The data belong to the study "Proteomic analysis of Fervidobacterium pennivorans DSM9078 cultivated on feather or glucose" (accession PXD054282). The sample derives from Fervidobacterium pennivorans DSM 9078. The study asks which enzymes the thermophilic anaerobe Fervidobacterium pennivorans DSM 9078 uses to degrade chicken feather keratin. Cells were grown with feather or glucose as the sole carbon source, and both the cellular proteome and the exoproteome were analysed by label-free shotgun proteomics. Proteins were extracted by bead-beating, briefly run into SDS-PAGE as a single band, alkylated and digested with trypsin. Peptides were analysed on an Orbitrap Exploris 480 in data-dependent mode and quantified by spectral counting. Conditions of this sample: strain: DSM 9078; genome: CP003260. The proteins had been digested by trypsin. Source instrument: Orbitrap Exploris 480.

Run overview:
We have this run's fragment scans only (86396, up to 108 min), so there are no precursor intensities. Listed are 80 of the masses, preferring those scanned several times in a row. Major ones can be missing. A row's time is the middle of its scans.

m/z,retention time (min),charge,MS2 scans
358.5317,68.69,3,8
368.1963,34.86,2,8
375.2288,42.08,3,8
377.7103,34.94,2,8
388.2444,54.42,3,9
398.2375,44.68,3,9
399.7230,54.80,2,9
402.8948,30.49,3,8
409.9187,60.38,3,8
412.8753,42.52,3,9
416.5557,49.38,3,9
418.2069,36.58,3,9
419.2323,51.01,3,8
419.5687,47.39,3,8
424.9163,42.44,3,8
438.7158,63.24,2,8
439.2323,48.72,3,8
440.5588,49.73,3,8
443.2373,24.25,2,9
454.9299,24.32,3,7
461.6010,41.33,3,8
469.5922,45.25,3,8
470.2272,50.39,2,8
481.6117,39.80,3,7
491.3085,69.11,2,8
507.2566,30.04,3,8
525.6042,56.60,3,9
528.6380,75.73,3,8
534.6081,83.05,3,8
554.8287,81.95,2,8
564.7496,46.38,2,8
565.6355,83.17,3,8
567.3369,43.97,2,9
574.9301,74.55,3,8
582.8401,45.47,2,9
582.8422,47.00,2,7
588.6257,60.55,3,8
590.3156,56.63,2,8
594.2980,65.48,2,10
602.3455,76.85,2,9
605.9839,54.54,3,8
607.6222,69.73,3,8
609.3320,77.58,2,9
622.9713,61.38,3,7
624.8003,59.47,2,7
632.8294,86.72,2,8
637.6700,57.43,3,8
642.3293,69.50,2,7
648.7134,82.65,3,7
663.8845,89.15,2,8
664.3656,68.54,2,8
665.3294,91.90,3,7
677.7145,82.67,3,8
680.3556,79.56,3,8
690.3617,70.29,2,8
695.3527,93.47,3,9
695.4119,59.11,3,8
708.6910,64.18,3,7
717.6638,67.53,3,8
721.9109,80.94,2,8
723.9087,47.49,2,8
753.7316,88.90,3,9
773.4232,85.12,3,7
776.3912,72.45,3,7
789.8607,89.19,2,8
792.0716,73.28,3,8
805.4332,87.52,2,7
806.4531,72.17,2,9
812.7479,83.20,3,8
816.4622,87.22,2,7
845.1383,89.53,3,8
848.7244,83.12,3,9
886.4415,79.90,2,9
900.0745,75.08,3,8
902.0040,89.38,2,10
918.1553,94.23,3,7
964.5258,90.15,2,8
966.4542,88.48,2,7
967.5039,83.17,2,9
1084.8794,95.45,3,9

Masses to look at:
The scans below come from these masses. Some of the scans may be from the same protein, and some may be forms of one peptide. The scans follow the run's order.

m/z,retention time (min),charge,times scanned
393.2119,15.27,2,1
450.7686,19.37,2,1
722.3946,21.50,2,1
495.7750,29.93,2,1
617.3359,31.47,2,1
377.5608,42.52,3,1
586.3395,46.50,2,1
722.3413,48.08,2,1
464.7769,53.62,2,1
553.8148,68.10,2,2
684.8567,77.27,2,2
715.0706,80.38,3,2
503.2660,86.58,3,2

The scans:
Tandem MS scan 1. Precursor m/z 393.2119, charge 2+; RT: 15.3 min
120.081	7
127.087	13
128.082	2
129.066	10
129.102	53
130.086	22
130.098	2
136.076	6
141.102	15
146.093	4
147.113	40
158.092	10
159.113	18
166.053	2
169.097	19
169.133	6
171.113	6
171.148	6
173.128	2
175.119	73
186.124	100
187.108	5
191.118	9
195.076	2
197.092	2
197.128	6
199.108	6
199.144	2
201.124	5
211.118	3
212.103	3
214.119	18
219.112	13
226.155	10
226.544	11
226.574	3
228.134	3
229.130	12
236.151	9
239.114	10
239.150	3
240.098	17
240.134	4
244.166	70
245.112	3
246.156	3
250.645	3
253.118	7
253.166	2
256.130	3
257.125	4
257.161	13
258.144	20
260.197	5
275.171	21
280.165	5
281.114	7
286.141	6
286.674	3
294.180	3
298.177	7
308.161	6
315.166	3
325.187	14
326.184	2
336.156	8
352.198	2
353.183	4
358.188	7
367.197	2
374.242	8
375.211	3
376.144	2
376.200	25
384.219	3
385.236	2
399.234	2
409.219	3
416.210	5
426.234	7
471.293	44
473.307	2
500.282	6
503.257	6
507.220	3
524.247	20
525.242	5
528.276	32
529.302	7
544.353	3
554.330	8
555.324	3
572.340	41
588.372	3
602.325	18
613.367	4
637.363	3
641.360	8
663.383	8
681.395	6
Call: QQLGDPK
Certainty: confident
Interpreted peaks:
147.113: y1
244.166: y2
416.210: y4
529.302: y5
257.125: b2
129.102: y1-H2O
130.086: y1-NH3
226.155: y2-H2O
239.114: b2-H2O
240.098: b2-NH3
352.198: b3-H2O
353.183: b3-NH3
409.219: b4-H2O
524.247: b5-H2O
229.130: a2

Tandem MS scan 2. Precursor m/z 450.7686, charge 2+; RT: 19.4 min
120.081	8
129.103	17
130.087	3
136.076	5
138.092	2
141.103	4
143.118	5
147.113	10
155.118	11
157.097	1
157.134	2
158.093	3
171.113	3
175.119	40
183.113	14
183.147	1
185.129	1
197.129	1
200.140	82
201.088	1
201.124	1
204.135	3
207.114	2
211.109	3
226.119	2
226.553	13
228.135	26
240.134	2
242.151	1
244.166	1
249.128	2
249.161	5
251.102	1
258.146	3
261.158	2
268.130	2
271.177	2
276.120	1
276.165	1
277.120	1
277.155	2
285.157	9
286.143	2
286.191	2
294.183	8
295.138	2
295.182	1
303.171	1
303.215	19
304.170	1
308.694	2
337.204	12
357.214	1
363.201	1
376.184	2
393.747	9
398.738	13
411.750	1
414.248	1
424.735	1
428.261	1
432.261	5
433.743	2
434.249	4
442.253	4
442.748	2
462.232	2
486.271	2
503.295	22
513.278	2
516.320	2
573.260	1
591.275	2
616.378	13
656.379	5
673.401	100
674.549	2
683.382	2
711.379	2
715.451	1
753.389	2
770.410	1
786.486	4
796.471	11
Call: NLGLAEKR
Certainty: confident
Interpreted peaks:
175.119: y1
303.215: y2
432.261: y3
503.295: y4
616.378: y5
308.694: y5(2+)
673.401: y6
337.204: y6(2+)
786.486: y7
393.747: y7(2+)
228.135: b2
285.157: b3
158.093: y1-NH3
286.191: y2-NH3
414.248: y3-H2O
486.271: y4-NH3
656.379: y6-NH3
211.109: b2-NH3
268.130: b3-NH3
200.140: a2
442.253: parent-NH3(2+)
143.118: int. LG-CO
157.134: int. LA-CO
171.113: int. LG
185.129: int. LA
201.088: int. AE
240.134: int. EK-H2O
242.151: int. GLA
258.146: int. EK

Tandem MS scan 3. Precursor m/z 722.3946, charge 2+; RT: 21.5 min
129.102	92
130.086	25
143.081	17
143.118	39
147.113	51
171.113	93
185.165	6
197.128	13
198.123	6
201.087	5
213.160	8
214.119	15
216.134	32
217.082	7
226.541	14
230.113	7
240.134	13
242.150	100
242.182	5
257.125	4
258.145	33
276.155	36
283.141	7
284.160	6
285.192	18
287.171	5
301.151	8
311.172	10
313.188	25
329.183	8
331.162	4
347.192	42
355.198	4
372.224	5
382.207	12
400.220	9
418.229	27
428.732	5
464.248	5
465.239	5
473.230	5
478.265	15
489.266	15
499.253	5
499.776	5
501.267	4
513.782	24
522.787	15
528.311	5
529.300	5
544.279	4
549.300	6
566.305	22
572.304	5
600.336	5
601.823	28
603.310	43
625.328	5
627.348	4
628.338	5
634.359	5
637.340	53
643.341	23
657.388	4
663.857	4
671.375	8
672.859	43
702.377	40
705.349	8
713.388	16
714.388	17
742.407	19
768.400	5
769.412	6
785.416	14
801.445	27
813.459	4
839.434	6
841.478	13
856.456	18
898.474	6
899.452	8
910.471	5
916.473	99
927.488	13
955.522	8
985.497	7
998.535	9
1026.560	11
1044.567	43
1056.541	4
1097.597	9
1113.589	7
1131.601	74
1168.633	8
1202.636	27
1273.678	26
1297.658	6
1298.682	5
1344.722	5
Call: VAAASKDVVNAAAEK
Certainty: confident
Interpreted peaks:
147.113: y1
276.155: y2
347.192: y3
418.229: y4
489.266: y5
603.310: y6
702.377: y7
801.445: y8
916.473: y9
1044.567: y10
522.787: y10(2+)
1131.601: y11
566.305: y11(2+)
1202.636: y12
601.823: y12(2+)
1273.678: y13
637.340: y13(2+)
1344.722: y14
672.859: y14(2+)
171.113: b2
242.150: b3
313.188: b4
400.220: b5
528.311: b6
643.341: b7
742.407: b8
841.478: b9
955.522: b10
478.265: b10(2+)
1026.560: b11
513.782: b11(2+)
1097.597: b12
549.300: b12(2+)
1168.633: b13
129.102: y1-H2O
130.086: y1-NH3
258.145: y2-H2O
329.183: y3-H2O
899.452: y9-NH3
1113.589: y11-H2O
628.338: y13-H2O(2+)
663.857: y14-H2O(2+)
382.207: b5-H2O
625.328: b7-H2O
143.118: a2
285.192: a4
372.224: a5
713.388: parent-H2O(2+)
143.081: int. AA
198.123: int. SK-H2O
201.087: int. AE
214.119: int. VN
216.134: int. SK
230.113: int. AAS
257.125: int. NAA
287.171: int. ASK
301.151: int. AAAS
331.162: int. SKD

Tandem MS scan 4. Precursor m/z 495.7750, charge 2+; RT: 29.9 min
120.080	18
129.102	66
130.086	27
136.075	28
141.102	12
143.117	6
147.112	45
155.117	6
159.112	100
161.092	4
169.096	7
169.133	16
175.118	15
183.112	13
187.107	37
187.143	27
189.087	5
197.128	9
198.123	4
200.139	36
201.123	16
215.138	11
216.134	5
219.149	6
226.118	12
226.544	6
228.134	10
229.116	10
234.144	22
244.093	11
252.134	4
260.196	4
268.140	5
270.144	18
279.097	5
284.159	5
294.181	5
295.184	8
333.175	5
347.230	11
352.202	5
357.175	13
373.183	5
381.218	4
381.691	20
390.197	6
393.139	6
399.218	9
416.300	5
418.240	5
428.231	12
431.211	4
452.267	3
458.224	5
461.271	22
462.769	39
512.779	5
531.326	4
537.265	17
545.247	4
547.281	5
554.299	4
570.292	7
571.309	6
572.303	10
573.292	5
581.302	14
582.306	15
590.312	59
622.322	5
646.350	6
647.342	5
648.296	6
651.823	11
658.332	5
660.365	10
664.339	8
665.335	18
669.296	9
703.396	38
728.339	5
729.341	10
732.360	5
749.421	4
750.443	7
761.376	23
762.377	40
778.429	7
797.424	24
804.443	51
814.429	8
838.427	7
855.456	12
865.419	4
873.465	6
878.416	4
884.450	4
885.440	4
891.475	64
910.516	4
Call: VSTIENLSK
Certainty: confident
Interpreted peaks:
147.112: y1
234.144: y2
347.230: y3
461.271: y4
590.312: y5
703.396: y6
352.202: y6(2+)
804.443: y7
891.475: y8
187.107: b2
129.102: y1-H2O
130.086: y1-NH3
216.134: y2-H2O
572.303: y5-H2O
873.465: y8-H2O
169.096: b2-H2O
270.144: b3-H2O
159.112: a2
357.175: int. IEN
431.211: int. STIE
458.224: int. TIEN
Probably co-isolated: IDPQFGGEK (2+, m/z 495.75): b2 229.116, y3 333.175, y4 390.197, y5 537.265, y7 762.377

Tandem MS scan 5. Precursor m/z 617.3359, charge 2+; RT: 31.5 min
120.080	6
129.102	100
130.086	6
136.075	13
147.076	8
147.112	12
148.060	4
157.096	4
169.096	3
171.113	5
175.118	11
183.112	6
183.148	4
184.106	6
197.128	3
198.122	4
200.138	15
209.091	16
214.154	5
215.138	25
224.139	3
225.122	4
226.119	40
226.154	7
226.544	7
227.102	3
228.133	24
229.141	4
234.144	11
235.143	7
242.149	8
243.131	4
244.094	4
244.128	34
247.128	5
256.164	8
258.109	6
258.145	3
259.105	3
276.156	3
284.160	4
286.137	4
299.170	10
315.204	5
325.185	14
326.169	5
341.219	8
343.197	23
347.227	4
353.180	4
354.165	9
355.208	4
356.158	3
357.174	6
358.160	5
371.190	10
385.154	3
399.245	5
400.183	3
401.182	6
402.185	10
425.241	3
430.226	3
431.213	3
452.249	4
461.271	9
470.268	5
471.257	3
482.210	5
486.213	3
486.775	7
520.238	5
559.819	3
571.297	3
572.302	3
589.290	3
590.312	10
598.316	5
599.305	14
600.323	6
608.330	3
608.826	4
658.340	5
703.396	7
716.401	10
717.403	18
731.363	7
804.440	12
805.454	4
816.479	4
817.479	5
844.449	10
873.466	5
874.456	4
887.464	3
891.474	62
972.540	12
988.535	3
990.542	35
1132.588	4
Relative to scan 4, the neutral mass is about 243.12 Da heavier. The peaks in common include that scan's y1, y2, y3, y4, y5, y6, y7 and y8. Moved by the same mass: scan 4's b2 to 430.226 (b4 here).
Call: DKVSTIENLSK
Certainty: confident
Interpreted peaks:
147.112: y1
234.144: y2
347.227: y3
461.271: y4
590.312: y5
703.396: y6
804.440: y7
891.474: y8
990.542: y9
559.819: y10(2+)
244.128: b2
343.197: b3
430.226: b4
129.102: y1-H2O
130.086: y1-NH3
572.302: y5-H2O
873.466: y8-H2O
874.456: y8-NH3
972.540: y9-H2O
226.119: b2-H2O
227.102: b2-NH3
325.185: b3-H2O
326.169: b3-NH3
315.204: a3
608.330: parent-H2O(2+)
608.826: parent-NH3(2+)
357.174: int. IEN
431.213: int. STIE

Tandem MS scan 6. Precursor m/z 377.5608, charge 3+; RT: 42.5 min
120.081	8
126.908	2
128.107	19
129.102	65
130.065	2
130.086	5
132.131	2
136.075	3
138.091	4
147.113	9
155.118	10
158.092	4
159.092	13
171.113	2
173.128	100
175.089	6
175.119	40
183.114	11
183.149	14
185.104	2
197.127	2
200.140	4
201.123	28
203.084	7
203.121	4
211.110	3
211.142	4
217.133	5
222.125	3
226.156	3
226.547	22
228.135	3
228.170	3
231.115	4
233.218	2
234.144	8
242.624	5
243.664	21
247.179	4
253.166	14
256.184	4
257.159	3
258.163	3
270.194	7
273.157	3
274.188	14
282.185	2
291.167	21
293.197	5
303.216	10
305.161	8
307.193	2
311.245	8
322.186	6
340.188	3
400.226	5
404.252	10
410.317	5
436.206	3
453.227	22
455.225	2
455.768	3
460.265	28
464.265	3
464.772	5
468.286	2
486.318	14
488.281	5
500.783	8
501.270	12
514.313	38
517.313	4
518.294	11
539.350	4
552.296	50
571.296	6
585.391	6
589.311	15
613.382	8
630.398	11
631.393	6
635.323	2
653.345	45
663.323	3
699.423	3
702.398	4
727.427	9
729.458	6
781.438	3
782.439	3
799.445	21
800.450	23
Call: IRPFVNLGSK
Certainty: confident
Interpreted peaks:
147.113: y1
234.144: y2
291.167: y3
404.252: y4
518.294: y5
270.194: b2
514.313: b4
613.382: b5
307.193: b5(2+)
727.427: b6
129.102: y1-H2O
130.086: y1-NH3
273.157: y3-H2O
501.270: y5-NH3
500.783: y9-NH3(2+)
253.166: b2-NH3
175.119: b3-H2O(2+)
486.318: a4
585.391: a5
120.081: F immonium

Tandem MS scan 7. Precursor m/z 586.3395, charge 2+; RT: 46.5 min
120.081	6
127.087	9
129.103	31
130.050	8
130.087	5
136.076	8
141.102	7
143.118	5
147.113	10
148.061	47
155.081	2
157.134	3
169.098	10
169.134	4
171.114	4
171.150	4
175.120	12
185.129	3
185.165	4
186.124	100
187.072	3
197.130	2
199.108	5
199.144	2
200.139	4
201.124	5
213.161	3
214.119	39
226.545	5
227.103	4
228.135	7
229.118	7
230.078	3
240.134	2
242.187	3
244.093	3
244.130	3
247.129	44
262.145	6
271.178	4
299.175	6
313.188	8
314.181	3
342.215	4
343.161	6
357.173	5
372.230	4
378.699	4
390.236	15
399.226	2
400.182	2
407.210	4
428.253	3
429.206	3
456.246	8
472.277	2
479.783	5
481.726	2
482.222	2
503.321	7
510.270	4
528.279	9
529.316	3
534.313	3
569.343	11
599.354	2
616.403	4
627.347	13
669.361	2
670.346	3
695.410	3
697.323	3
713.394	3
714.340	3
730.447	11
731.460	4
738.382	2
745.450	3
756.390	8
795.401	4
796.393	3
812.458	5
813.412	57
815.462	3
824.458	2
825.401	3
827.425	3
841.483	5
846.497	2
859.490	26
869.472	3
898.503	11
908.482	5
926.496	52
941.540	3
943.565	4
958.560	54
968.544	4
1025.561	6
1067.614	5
Call: NVVENLIKDK
Certainty: confident
Interpreted peaks:
147.113: y1
390.236: y3
503.321: y4
616.403: y5
730.447: y6
859.490: y7
958.560: y8
479.783: y8(2+)
529.316: y9(2+)
214.119: b2
313.188: b3
669.361: b6
1025.561: b9
129.103: y1-H2O
130.087: y1-NH3
244.130: y2-H2O
841.483: y7-H2O
941.540: y8-NH3
186.124: a2
343.161: int. VEN
456.246: int. VENL

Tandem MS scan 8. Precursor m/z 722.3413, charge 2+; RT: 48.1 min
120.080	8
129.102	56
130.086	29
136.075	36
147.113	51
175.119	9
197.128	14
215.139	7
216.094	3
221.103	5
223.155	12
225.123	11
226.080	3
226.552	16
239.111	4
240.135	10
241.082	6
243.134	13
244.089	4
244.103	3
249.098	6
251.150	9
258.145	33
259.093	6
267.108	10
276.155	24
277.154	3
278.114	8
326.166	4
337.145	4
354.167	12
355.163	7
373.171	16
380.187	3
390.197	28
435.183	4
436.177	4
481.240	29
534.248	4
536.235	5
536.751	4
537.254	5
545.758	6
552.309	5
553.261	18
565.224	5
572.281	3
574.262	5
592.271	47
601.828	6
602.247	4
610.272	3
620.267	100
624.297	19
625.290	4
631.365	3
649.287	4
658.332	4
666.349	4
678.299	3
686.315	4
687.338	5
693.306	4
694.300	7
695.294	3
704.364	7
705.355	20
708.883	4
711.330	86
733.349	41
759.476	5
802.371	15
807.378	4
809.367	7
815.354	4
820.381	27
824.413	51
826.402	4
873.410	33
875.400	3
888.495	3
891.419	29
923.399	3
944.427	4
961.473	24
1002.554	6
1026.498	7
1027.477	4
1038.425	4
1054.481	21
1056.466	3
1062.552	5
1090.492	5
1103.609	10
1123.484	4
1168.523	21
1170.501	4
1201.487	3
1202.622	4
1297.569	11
Call: [Gln->pyro-Glu]-QLEEHISAYNEK
Certainty: confident
Interpreted peaks:
147.113: y1
276.155: y2
390.197: y3
553.261: y4
624.297: y5
711.330: y6
824.413: y7
961.473: y8
481.240: y8(2+)
545.758: y9(2+)
225.123: b2
354.167: b3
620.267: b5
733.349: b6
820.381: b7
891.419: b8
1054.481: b9
1168.523: b10
1297.569: b11
649.287: b11(2+)
129.102: y1-H2O
130.086: y1-NH3
258.145: y2-H2O
373.171: y3-NH3
536.235: y4-NH3
694.300: y6-NH3
536.751: y9-H2O(2+)
802.371: b7-H2O
873.410: b8-H2O
197.128: a2
592.271: a5
705.355: a6
215.139: int. LE-CO
223.155: int. HI-CO
241.082: int. EE-H2O
243.134: int. LE
249.098: int. EH-H2O
251.150: int. HI
259.093: int. EE
267.108: int. EH
278.114: int. YN
136.075: Y immonium
537.254: y9-H2O(2+) 13C

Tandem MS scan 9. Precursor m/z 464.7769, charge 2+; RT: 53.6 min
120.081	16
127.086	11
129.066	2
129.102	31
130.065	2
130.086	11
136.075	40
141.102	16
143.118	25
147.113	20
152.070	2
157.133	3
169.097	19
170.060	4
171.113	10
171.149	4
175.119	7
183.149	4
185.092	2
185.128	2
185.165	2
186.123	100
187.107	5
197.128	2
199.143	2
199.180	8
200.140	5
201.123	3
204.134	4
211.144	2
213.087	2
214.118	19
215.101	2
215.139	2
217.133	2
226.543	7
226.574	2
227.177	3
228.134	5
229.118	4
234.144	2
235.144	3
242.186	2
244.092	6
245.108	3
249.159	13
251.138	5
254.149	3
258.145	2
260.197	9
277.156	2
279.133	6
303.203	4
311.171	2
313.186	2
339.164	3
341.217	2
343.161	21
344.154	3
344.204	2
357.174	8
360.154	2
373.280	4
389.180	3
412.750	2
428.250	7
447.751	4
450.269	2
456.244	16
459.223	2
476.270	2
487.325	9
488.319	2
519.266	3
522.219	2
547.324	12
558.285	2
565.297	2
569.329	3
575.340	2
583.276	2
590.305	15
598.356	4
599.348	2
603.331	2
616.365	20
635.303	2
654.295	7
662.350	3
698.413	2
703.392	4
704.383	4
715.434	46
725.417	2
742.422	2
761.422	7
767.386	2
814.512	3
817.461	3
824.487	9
Compared with scan 7, this peptide measures about 243.13 Da lighter. Shared peaks include that scan's b2, b3 and y1. Moved by the same mass: that scan's y4 to 260.197 (y2 here), y5 to 373.280 (y3 here), y6 to 487.325 (y4 here), y7 to 616.365 (y5 here), y8 to 715.434 (y6 here).
Call: NVVENLIK
Certainty: confident
Interpreted peaks:
147.113: y1
260.197: y2
373.280: y3
487.325: y4
616.365: y5
715.434: y6
214.118: b2
313.186: b3
129.102: y1-H2O
130.086: y1-NH3
242.186: y2-H2O
598.356: y5-H2O
698.413: y6-NH3
186.123: a2
339.164: int. ENL-H2O
341.217: int. NLI
343.161: int. VEN
357.174: int. ENL
456.244: int. VENL

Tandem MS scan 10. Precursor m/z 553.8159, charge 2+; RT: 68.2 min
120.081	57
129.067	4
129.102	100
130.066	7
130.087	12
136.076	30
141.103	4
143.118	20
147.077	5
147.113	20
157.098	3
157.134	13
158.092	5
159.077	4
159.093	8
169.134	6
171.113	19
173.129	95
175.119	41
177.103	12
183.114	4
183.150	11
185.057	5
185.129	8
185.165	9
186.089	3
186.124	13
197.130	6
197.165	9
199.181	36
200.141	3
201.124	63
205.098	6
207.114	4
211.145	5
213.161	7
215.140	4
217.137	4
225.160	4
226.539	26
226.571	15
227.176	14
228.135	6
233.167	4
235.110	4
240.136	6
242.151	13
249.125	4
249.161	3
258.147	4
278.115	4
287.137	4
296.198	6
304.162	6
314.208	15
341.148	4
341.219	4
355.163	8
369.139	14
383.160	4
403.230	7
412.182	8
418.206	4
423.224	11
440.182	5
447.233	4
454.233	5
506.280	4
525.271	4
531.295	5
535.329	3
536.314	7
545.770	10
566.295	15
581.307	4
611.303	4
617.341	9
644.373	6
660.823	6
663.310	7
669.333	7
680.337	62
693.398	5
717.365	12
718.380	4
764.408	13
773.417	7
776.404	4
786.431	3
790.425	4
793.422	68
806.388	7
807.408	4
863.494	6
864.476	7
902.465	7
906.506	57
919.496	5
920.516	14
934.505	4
Call: SLLLNYVER
Certainty: confident
Interpreted peaks:
175.119: y1
304.162: y2
403.230: y3
566.295: y4
680.337: y5
793.422: y6
906.506: y7
201.124: b2
314.208: b3
158.092: y1-NH3
287.137: y2-NH3
663.310: y5-NH3
183.114: b2-H2O
296.198: b3-H2O
173.129: a2
136.076: Y immonium
Probably co-isolated: GIAVFGLGNTR (2+, m/z 552.81): b2 171.113, b3 242.151, b4 341.219, y4 447.233, y6 617.341, y7 764.408

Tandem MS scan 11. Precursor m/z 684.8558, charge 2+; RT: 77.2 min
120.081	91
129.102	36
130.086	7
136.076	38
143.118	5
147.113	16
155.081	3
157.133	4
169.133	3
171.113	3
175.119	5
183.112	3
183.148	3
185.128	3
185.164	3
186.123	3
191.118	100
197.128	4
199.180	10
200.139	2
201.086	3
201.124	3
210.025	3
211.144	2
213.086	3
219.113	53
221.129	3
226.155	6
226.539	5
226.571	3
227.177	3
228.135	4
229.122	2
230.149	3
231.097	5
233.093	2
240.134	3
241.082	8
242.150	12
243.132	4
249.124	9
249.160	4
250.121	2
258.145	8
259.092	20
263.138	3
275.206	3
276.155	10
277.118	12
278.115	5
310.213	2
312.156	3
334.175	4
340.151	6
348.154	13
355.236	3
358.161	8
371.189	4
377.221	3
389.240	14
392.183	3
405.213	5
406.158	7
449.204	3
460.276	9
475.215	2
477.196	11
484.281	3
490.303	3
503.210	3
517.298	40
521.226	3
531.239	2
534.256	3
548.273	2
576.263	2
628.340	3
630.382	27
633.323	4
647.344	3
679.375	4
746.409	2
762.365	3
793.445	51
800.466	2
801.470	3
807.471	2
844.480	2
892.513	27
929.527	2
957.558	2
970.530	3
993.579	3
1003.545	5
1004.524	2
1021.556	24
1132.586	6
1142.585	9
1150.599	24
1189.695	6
Call: AFEEVYLGALEK
Certainty: confident
Interpreted peaks:
147.113: y1
276.155: y2
389.240: y3
460.276: y4
517.298: y5
630.382: y6
793.445: y7
892.513: y8
1021.556: y9
1150.599: y10
219.113: b2
348.154: b3
477.196: b4
576.263: b5
129.102: y1-H2O
130.086: y1-NH3
258.145: y2-H2O
1003.545: y9-H2O
1004.524: y9-NH3
1132.586: y10-H2O
191.118: a2
449.204: a4
548.273: a5
143.118: int. LG-CO
157.133: int. AL-CO
171.113: int. LG
185.128: int. AL
231.097: int. EE-CO
241.082: int. EE-H2O
242.150: int. LGA
243.132: int. LE
249.124: int. FE-CO
259.092: int. EE
263.138: int. VY
277.118: int. FE
334.175: int. YLG
340.151: int. EEV-H2O
355.236: int. LGAL
358.161: int. EEV
392.183: int. EVY
405.213: int. YLGA
406.158: int. FEE
521.226: int. EEVY
120.081: F immonium
136.076: Y immonium

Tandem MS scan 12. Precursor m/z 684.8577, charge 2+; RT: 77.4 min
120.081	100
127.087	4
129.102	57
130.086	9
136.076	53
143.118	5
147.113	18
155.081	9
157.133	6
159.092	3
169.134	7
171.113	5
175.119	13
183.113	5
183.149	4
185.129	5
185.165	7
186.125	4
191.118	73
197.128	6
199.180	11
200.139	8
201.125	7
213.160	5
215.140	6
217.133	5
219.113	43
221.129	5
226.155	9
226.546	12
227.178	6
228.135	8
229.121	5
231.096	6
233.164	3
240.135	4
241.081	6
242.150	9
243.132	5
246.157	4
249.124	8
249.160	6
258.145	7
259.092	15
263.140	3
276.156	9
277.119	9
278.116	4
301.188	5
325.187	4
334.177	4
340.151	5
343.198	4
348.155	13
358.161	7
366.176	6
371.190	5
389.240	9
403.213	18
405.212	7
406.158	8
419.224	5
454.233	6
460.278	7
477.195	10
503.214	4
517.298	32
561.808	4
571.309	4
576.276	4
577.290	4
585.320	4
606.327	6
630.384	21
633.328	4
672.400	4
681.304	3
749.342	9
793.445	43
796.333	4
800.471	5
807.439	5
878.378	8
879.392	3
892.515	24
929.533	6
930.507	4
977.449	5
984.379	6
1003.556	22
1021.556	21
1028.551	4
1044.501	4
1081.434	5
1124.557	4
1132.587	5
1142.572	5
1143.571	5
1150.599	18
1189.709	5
Same precursor as scan 11 and at about the same time. The peaks in common include that scan's y3, y4, y5, y6, y7, y8, y9 and y10.
Call: AFEEVYLGALEK
Certainty: confident
Interpreted peaks:
147.113: y1
276.156: y2
389.240: y3
460.278: y4
517.298: y5
630.384: y6
793.445: y7
892.515: y8
1021.556: y9
1150.599: y10
219.113: b2
348.155: b3
477.195: b4
129.102: y1-H2O
130.086: y1-NH3
258.145: y2-H2O
1132.587: y10-H2O
191.118: a2
143.118: int. LG-CO
157.133: int. AL-CO
171.113: int. LG
185.129: int. AL
215.140: int. LE-CO
231.096: int. EE-CO
241.081: int. EE-H2O
242.150: int. LGA
243.132: int. LE
249.124: int. FE-CO
259.092: int. EE
263.140: int. VY
277.119: int. FE
334.177: int. YLG
340.151: int. EEV-H2O
358.161: int. EEV
371.190: int. GALE
405.212: int. YLGA
406.158: int. FEE
120.081: F immonium
136.076: Y immonium

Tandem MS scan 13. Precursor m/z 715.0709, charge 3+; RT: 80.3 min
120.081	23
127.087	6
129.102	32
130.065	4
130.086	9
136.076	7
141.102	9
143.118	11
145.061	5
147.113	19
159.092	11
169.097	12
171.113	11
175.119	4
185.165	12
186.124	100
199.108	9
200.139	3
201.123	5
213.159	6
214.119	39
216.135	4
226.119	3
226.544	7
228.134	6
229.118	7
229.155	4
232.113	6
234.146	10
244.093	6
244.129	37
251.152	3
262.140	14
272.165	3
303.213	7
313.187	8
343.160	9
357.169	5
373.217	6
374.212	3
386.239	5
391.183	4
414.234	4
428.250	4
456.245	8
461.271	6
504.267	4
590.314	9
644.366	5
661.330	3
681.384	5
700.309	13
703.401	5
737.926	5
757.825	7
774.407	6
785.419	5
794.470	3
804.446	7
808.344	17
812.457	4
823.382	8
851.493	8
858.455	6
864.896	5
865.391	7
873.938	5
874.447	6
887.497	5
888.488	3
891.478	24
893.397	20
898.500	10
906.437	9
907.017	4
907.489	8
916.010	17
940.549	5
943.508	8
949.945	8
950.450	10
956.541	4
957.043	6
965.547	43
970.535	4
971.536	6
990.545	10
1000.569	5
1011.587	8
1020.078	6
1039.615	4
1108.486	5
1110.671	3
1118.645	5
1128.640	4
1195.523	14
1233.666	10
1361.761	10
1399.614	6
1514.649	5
Relative to scan 5, the neutral mass is about 909.53 Da heavier. The peaks in common include that scan's y1, y2, y4, y5, y6, y7, y8 and y9.
Call: NVVENLIKDKVSTIENLSK
Certainty: confident
Interpreted peaks:
147.113: y1
234.146: y2
461.271: y4
590.314: y5
703.401: y6
804.446: y7
891.478: y8
990.545: y9
1118.645: y10
1233.666: y11
1361.761: y12
681.384: y12(2+)
737.926: y13(2+)
794.470: y14(2+)
851.493: y15(2+)
916.010: y16(2+)
965.547: y17(2+)
214.119: b2
313.187: b3
129.102: y1-H2O
130.086: y1-NH3
216.135: y2-H2O
874.447: y8-NH3
956.541: y17-H2O(2+)
186.124: a2
200.139: int. NL-CO
201.123: int. LS
228.134: int. NL
229.118: int. VE
244.093: int. EN
343.160: int. VEN
456.245: int. VENL
957.043: y17-H2O(2+) 13C
Probably co-isolated: SGVLGLTDGFSSDMRDIEDK (3+, m/z 714.67): b2 145.061, b3 244.129, y2 262.140, y3 391.183, b5 414.234, y4 504.267, y7 906.437, y10 1195.523, y12 1399.614, y13 1514.649

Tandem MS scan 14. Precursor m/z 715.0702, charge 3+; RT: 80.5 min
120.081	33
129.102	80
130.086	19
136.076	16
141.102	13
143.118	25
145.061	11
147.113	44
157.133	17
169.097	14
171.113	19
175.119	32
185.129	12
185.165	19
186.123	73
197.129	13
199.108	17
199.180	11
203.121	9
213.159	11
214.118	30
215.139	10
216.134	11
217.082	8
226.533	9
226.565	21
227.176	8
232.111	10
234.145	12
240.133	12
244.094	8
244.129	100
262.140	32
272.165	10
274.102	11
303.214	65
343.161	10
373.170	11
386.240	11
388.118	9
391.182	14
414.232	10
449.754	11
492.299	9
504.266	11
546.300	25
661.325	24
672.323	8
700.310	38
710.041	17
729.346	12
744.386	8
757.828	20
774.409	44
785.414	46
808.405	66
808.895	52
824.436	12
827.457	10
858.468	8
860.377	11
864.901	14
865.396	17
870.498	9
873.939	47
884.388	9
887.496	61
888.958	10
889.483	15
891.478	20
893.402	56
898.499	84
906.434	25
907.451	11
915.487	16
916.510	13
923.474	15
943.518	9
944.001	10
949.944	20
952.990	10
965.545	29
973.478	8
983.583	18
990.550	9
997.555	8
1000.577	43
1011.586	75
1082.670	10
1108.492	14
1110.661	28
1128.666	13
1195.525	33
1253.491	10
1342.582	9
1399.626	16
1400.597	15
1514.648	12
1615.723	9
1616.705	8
The same precursor as scan 13 and at about the same time. Recurring here: scan 13's b2, y1, y2, y8, y9 and y17(2+).
Call: NVVENLIKDKVSTIENLSK
Certainty: fairly confident
Interpreted peaks:
147.113: y1
234.145: y2
891.478: y8
990.550: y9
965.545: y17(2+)
214.118: b2
129.102: y1-H2O
130.086: y1-NH3
216.134: y2-H2O
186.123: a2
Probably co-isolated: SGVLGLTDGFSSDMRDIEDK (3+, m/z 714.67): b2 145.061, b3 244.129, y2 262.140, y3 391.182, b5 414.232, y4 504.266, y7 906.434, y9 1108.492, y10 1195.525, y13 1514.648

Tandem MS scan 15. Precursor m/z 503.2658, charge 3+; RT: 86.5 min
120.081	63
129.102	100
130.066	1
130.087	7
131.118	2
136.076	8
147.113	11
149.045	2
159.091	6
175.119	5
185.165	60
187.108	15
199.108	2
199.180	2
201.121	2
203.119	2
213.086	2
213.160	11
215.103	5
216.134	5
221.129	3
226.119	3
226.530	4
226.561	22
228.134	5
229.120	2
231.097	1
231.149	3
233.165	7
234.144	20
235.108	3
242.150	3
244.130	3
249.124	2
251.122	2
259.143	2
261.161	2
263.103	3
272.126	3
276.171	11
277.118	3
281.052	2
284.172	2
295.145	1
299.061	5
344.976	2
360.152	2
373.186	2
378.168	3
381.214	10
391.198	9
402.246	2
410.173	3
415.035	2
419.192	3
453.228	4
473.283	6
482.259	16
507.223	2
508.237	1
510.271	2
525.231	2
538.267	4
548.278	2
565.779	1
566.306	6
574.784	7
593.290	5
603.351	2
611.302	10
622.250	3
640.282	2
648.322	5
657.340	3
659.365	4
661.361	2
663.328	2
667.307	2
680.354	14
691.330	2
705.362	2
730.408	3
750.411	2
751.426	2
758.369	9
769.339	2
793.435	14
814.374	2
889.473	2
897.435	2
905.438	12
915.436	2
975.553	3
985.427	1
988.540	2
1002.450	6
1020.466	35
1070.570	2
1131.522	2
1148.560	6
Call: VIFKDFFETFSK
Certainty: confident
Interpreted peaks:
147.113: y1
234.144: y2
381.214: y3
482.259: y4
611.302: y5
758.369: y6
905.438: y7
453.228: y7(2+)
1020.466: y8
1148.560: y9
574.784: y9(2+)
648.322: y10(2+)
213.160: b2
603.351: b5
750.411: b6
129.102: y1-H2O
130.087: y1-NH3
216.134: y2-H2O
593.290: y5-H2O
1002.450: y8-H2O
1131.522: y9-NH3
565.779: y9-H2O(2+)
185.165: a2
213.086: int. ET-H2O
221.129: int. TF-CO
231.097: int. ET
233.165: int. IF-CO
235.108: int. FS
244.130: int. KD
249.124: int. TF
261.161: int. IF
263.103: int. DF
276.171: int. FK
277.118: int. FE
295.145: int. FF
378.168: int. FET
391.198: int. FKD
410.173: int. DFF
525.231: int. FFET
538.267: int. FKDF
120.081: F immonium

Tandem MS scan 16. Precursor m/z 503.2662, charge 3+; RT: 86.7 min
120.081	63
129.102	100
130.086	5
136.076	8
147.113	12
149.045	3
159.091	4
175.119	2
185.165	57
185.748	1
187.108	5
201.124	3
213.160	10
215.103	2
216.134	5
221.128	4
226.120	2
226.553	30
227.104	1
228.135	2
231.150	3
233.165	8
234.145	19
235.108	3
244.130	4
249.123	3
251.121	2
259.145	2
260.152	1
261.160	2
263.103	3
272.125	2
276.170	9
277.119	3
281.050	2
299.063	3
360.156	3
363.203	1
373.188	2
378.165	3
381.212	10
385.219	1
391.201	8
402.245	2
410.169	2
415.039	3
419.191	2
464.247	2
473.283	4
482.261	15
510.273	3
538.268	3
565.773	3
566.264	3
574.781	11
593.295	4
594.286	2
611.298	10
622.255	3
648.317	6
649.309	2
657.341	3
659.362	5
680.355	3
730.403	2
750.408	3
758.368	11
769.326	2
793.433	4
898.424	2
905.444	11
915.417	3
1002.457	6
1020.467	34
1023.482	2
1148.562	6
The same precursor as scan 15 and at about the same time. The peaks in common include scan 15's y4, y5, y6, y7, y8, y9, y9(2+) and y10(2+).
Call: VIFKDFFETFSK
Certainty: confident
Interpreted peaks:
147.113: y1
234.145: y2
381.212: y3
482.261: y4
611.298: y5
758.368: y6
905.444: y7
1020.467: y8
1148.562: y9
574.781: y9(2+)
648.317: y10(2+)
213.160: b2
750.408: b6
129.102: y1-H2O
130.086: y1-NH3
216.134: y2-H2O
363.203: y3-H2O
464.247: y4-H2O
593.295: y5-H2O
594.286: y5-NH3
1002.457: y8-H2O
565.773: y9-H2O(2+)
566.264: y9-NH3(2+)
185.165: a2
221.128: int. TF-CO
233.165: int. IF-CO
235.108: int. FS
244.130: int. KD
249.123: int. TF
261.160: int. IF
263.103: int. DF
276.170: int. FK
277.119: int. FE
360.156: int. FET-H2O
378.165: int. FET
410.169: int. DFF
538.268: int. FKDF
120.081: F immonium

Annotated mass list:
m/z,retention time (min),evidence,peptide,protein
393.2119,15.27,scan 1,QQLGDPK,Methyl-accepting chemotaxis protein (H9U9Y1)
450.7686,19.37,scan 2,NLGLAEKR,Methyl-accepting chemotaxis protein (H9U9Y1)
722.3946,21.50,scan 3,VAAASKDVVNAAAEK,Methyl-accepting chemotaxis protein (H9U9Y1)
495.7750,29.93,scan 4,VSTIENLSK,Methyl-accepting chemotaxis protein (H9U9Y1)
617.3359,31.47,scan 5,DKVSTIENLSK,Methyl-accepting chemotaxis protein (H9U9Y1)
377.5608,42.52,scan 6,IRPFVNLGSK,Methyl-accepting chemotaxis protein (H9U9Y1)
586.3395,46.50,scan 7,NVVENLIKDK,Methyl-accepting chemotaxis protein (H9U9Y1)
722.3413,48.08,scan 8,[Gln->pyro-Glu]-QLEEHISAYNEK,Methyl-accepting chemotaxis protein (H9U9Y1)
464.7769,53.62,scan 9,NVVENLIK,Methyl-accepting chemotaxis protein (H9U9Y1)
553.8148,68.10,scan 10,SLLLNYVER,Methyl-accepting chemotaxis protein (H9U9Y1)
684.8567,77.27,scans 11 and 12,AFEEVYLGALEK,Methyl-accepting chemotaxis protein (H9U9Y1)
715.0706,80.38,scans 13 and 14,NVVENLIKDKVSTIENLSK,Methyl-accepting chemotaxis protein (H9U9Y1)
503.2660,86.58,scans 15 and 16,VIFKDFFETFSK,Methyl-accepting chemotaxis protein (H9U9Y1)

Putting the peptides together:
- Scans 1, 2, 3, 4, 5, 6, 7, 8, 9, 10, 11, 12, 13, 14, 15 and 16: 13 peptides of Methyl-accepting chemotaxis protein (Ferpe_0173, H9U9Y1). These scans cover residues 48-78, 93-104, 111-161 and 181-190 of its 767 residues.